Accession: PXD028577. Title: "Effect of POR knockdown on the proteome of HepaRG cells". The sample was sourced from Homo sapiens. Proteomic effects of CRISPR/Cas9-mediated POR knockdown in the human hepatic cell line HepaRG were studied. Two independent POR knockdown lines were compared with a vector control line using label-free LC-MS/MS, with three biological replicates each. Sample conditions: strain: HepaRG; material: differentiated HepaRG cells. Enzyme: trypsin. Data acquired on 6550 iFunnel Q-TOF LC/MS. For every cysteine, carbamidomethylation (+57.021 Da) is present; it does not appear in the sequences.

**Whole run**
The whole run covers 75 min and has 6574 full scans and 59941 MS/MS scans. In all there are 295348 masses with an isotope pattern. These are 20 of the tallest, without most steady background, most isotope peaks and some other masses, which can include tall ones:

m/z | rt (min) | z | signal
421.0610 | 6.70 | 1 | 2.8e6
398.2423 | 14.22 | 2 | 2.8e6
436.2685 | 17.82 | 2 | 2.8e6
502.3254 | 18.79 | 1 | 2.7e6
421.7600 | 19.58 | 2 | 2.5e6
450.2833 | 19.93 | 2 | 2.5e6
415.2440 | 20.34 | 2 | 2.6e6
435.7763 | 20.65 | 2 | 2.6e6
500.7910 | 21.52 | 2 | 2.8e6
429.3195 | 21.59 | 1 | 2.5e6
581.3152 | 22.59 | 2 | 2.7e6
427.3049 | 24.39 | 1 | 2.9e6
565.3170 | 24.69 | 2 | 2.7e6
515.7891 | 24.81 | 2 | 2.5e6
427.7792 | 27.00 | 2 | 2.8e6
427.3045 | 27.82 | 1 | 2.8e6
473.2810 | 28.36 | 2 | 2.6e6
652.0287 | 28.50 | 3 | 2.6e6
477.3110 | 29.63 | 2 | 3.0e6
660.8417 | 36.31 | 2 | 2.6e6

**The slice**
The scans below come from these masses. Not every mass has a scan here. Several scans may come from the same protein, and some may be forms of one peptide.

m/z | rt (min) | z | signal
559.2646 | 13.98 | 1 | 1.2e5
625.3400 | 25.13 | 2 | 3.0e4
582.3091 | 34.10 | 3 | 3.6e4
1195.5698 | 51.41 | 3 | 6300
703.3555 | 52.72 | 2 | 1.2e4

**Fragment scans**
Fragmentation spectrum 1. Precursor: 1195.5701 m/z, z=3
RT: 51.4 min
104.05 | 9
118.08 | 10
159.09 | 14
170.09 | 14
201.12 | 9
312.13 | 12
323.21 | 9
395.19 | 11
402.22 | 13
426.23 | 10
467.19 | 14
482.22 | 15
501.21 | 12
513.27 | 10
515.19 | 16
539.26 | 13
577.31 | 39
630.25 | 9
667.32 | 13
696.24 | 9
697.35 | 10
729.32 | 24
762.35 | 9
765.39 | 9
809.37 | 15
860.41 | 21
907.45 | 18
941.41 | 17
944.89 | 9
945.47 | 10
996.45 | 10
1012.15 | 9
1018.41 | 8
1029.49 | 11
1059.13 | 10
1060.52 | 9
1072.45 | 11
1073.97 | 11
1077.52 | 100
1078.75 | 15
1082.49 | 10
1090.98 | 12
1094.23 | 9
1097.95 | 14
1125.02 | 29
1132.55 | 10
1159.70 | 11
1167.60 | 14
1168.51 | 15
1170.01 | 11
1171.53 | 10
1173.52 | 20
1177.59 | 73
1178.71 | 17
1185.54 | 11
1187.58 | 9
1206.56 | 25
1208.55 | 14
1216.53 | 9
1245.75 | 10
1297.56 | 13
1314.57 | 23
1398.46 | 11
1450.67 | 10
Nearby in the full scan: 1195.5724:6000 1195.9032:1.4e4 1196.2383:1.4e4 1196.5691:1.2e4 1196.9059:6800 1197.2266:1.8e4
Peak annotations: -
Likeliest peptide: no peptide assigned

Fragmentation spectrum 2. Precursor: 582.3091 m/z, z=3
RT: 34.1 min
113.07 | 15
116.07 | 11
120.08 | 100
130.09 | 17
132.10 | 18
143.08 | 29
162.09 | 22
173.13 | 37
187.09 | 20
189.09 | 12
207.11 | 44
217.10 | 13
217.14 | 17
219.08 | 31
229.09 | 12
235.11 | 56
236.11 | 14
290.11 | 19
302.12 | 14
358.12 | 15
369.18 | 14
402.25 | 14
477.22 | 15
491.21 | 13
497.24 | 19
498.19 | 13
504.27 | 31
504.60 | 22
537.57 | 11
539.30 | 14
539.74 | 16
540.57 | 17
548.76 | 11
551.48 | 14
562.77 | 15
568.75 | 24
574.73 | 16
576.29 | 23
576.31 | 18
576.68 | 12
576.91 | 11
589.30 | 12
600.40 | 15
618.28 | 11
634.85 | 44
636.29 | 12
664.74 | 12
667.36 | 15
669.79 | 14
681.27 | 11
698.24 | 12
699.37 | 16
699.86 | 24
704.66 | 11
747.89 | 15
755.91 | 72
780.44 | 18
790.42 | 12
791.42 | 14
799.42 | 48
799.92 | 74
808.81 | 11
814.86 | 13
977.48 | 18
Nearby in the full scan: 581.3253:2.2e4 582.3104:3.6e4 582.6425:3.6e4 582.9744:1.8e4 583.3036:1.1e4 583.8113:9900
Peak annotations: 120.08 imm. F; 207.11 a2; 217.10 b2-H2O; 235.11 b2; 402.25 y3; 504.27 y12^3+; 539.30 y4; 634.85 y10^2+; 667.36 y5; 699.37 y11^2+; 699.86 y11^2+ M+1; 755.91 y12^2+; 780.44 y6; 790.42 y13-H2O^2+; 799.42 y13^2+; 799.92 y13^2+ M+1
Likeliest peptide: FSLENNFLLQHNIR (near certain)
From: Signal transducer and activator of transcription 1-alpha/beta (STAT1, P42224)

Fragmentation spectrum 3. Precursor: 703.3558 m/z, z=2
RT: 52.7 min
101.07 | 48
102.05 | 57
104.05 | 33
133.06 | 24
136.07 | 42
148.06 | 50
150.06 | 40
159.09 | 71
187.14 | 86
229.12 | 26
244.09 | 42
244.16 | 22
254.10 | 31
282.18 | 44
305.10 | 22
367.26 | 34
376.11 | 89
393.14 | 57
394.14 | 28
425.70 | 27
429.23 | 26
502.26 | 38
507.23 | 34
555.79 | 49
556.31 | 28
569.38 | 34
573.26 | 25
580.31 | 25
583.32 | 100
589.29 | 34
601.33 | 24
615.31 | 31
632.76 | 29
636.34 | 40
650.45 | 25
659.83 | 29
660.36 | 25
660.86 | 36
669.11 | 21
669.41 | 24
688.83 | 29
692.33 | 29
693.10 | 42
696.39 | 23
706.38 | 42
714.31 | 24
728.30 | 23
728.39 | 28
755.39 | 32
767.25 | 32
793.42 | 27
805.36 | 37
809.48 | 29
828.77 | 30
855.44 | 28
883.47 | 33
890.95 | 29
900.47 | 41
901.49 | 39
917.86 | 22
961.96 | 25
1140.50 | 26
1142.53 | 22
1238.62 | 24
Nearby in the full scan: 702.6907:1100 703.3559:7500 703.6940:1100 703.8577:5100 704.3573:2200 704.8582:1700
Peak annotations: 101.07 imm. Q; 104.05 imm. M; 150.06 y1; 187.14 a2; 376.11 y3-NH3; 393.14 y3; 429.23 internal-TVLD; 502.26 b4; 583.32 b5-H2O; 601.33 b5; 696.39 b6-H2O; 805.36 y7; 900.47 b8; 1238.62 b11-H2O
Likeliest peptide: TLWTVLDAIDQM (likely)
From: Phosphoglycerate mutase 1 (PGAM1, P18669) (or a close relative), if the peptide is right

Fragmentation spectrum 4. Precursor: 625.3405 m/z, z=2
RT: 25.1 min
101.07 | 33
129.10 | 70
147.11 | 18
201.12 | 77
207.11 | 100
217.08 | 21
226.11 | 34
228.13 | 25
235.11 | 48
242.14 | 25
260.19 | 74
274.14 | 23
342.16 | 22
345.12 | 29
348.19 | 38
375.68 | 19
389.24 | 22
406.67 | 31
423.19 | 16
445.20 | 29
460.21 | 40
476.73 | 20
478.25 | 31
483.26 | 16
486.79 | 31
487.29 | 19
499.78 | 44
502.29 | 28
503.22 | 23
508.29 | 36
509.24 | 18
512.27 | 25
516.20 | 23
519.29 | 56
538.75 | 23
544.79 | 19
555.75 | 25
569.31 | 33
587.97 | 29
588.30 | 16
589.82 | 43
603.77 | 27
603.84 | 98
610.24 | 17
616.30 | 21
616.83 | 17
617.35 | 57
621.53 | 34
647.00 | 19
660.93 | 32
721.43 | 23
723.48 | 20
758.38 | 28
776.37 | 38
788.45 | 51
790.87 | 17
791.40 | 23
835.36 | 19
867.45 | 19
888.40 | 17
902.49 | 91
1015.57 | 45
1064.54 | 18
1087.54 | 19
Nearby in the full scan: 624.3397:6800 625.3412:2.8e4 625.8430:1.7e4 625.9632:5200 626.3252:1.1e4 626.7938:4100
Peak annotations: 129.10 y1-H2O; 147.11 y1; 207.11 a2; 235.11 b2; 260.19 y2; 348.19 b3; 389.24 y3; 445.20 b4-NH3; 499.78 y8-NH3^2+; 508.29 y8^2+; 589.82 y9^2+; 616.30 b5-NH3; 616.83 prec-NH3^2+; 617.35 y5; 788.45 y6; 902.49 y7; 1015.57 y8
Likeliest peptide: AYINK[Carbamyl]VEELK (very likely)
From: Acyl-CoA-binding protein (DBI, P07108)

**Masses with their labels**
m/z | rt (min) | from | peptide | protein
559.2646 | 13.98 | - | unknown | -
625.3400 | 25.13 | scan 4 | AYINK[Carbamyl]VEELK | DBI
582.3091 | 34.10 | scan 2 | FSLENNFLLQHNIR | STAT1
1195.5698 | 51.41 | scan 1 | unknown | -
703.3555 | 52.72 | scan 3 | TLWTVLDAIDQM (uncertain) | PGAM1 (or a close relative), if the peptide is right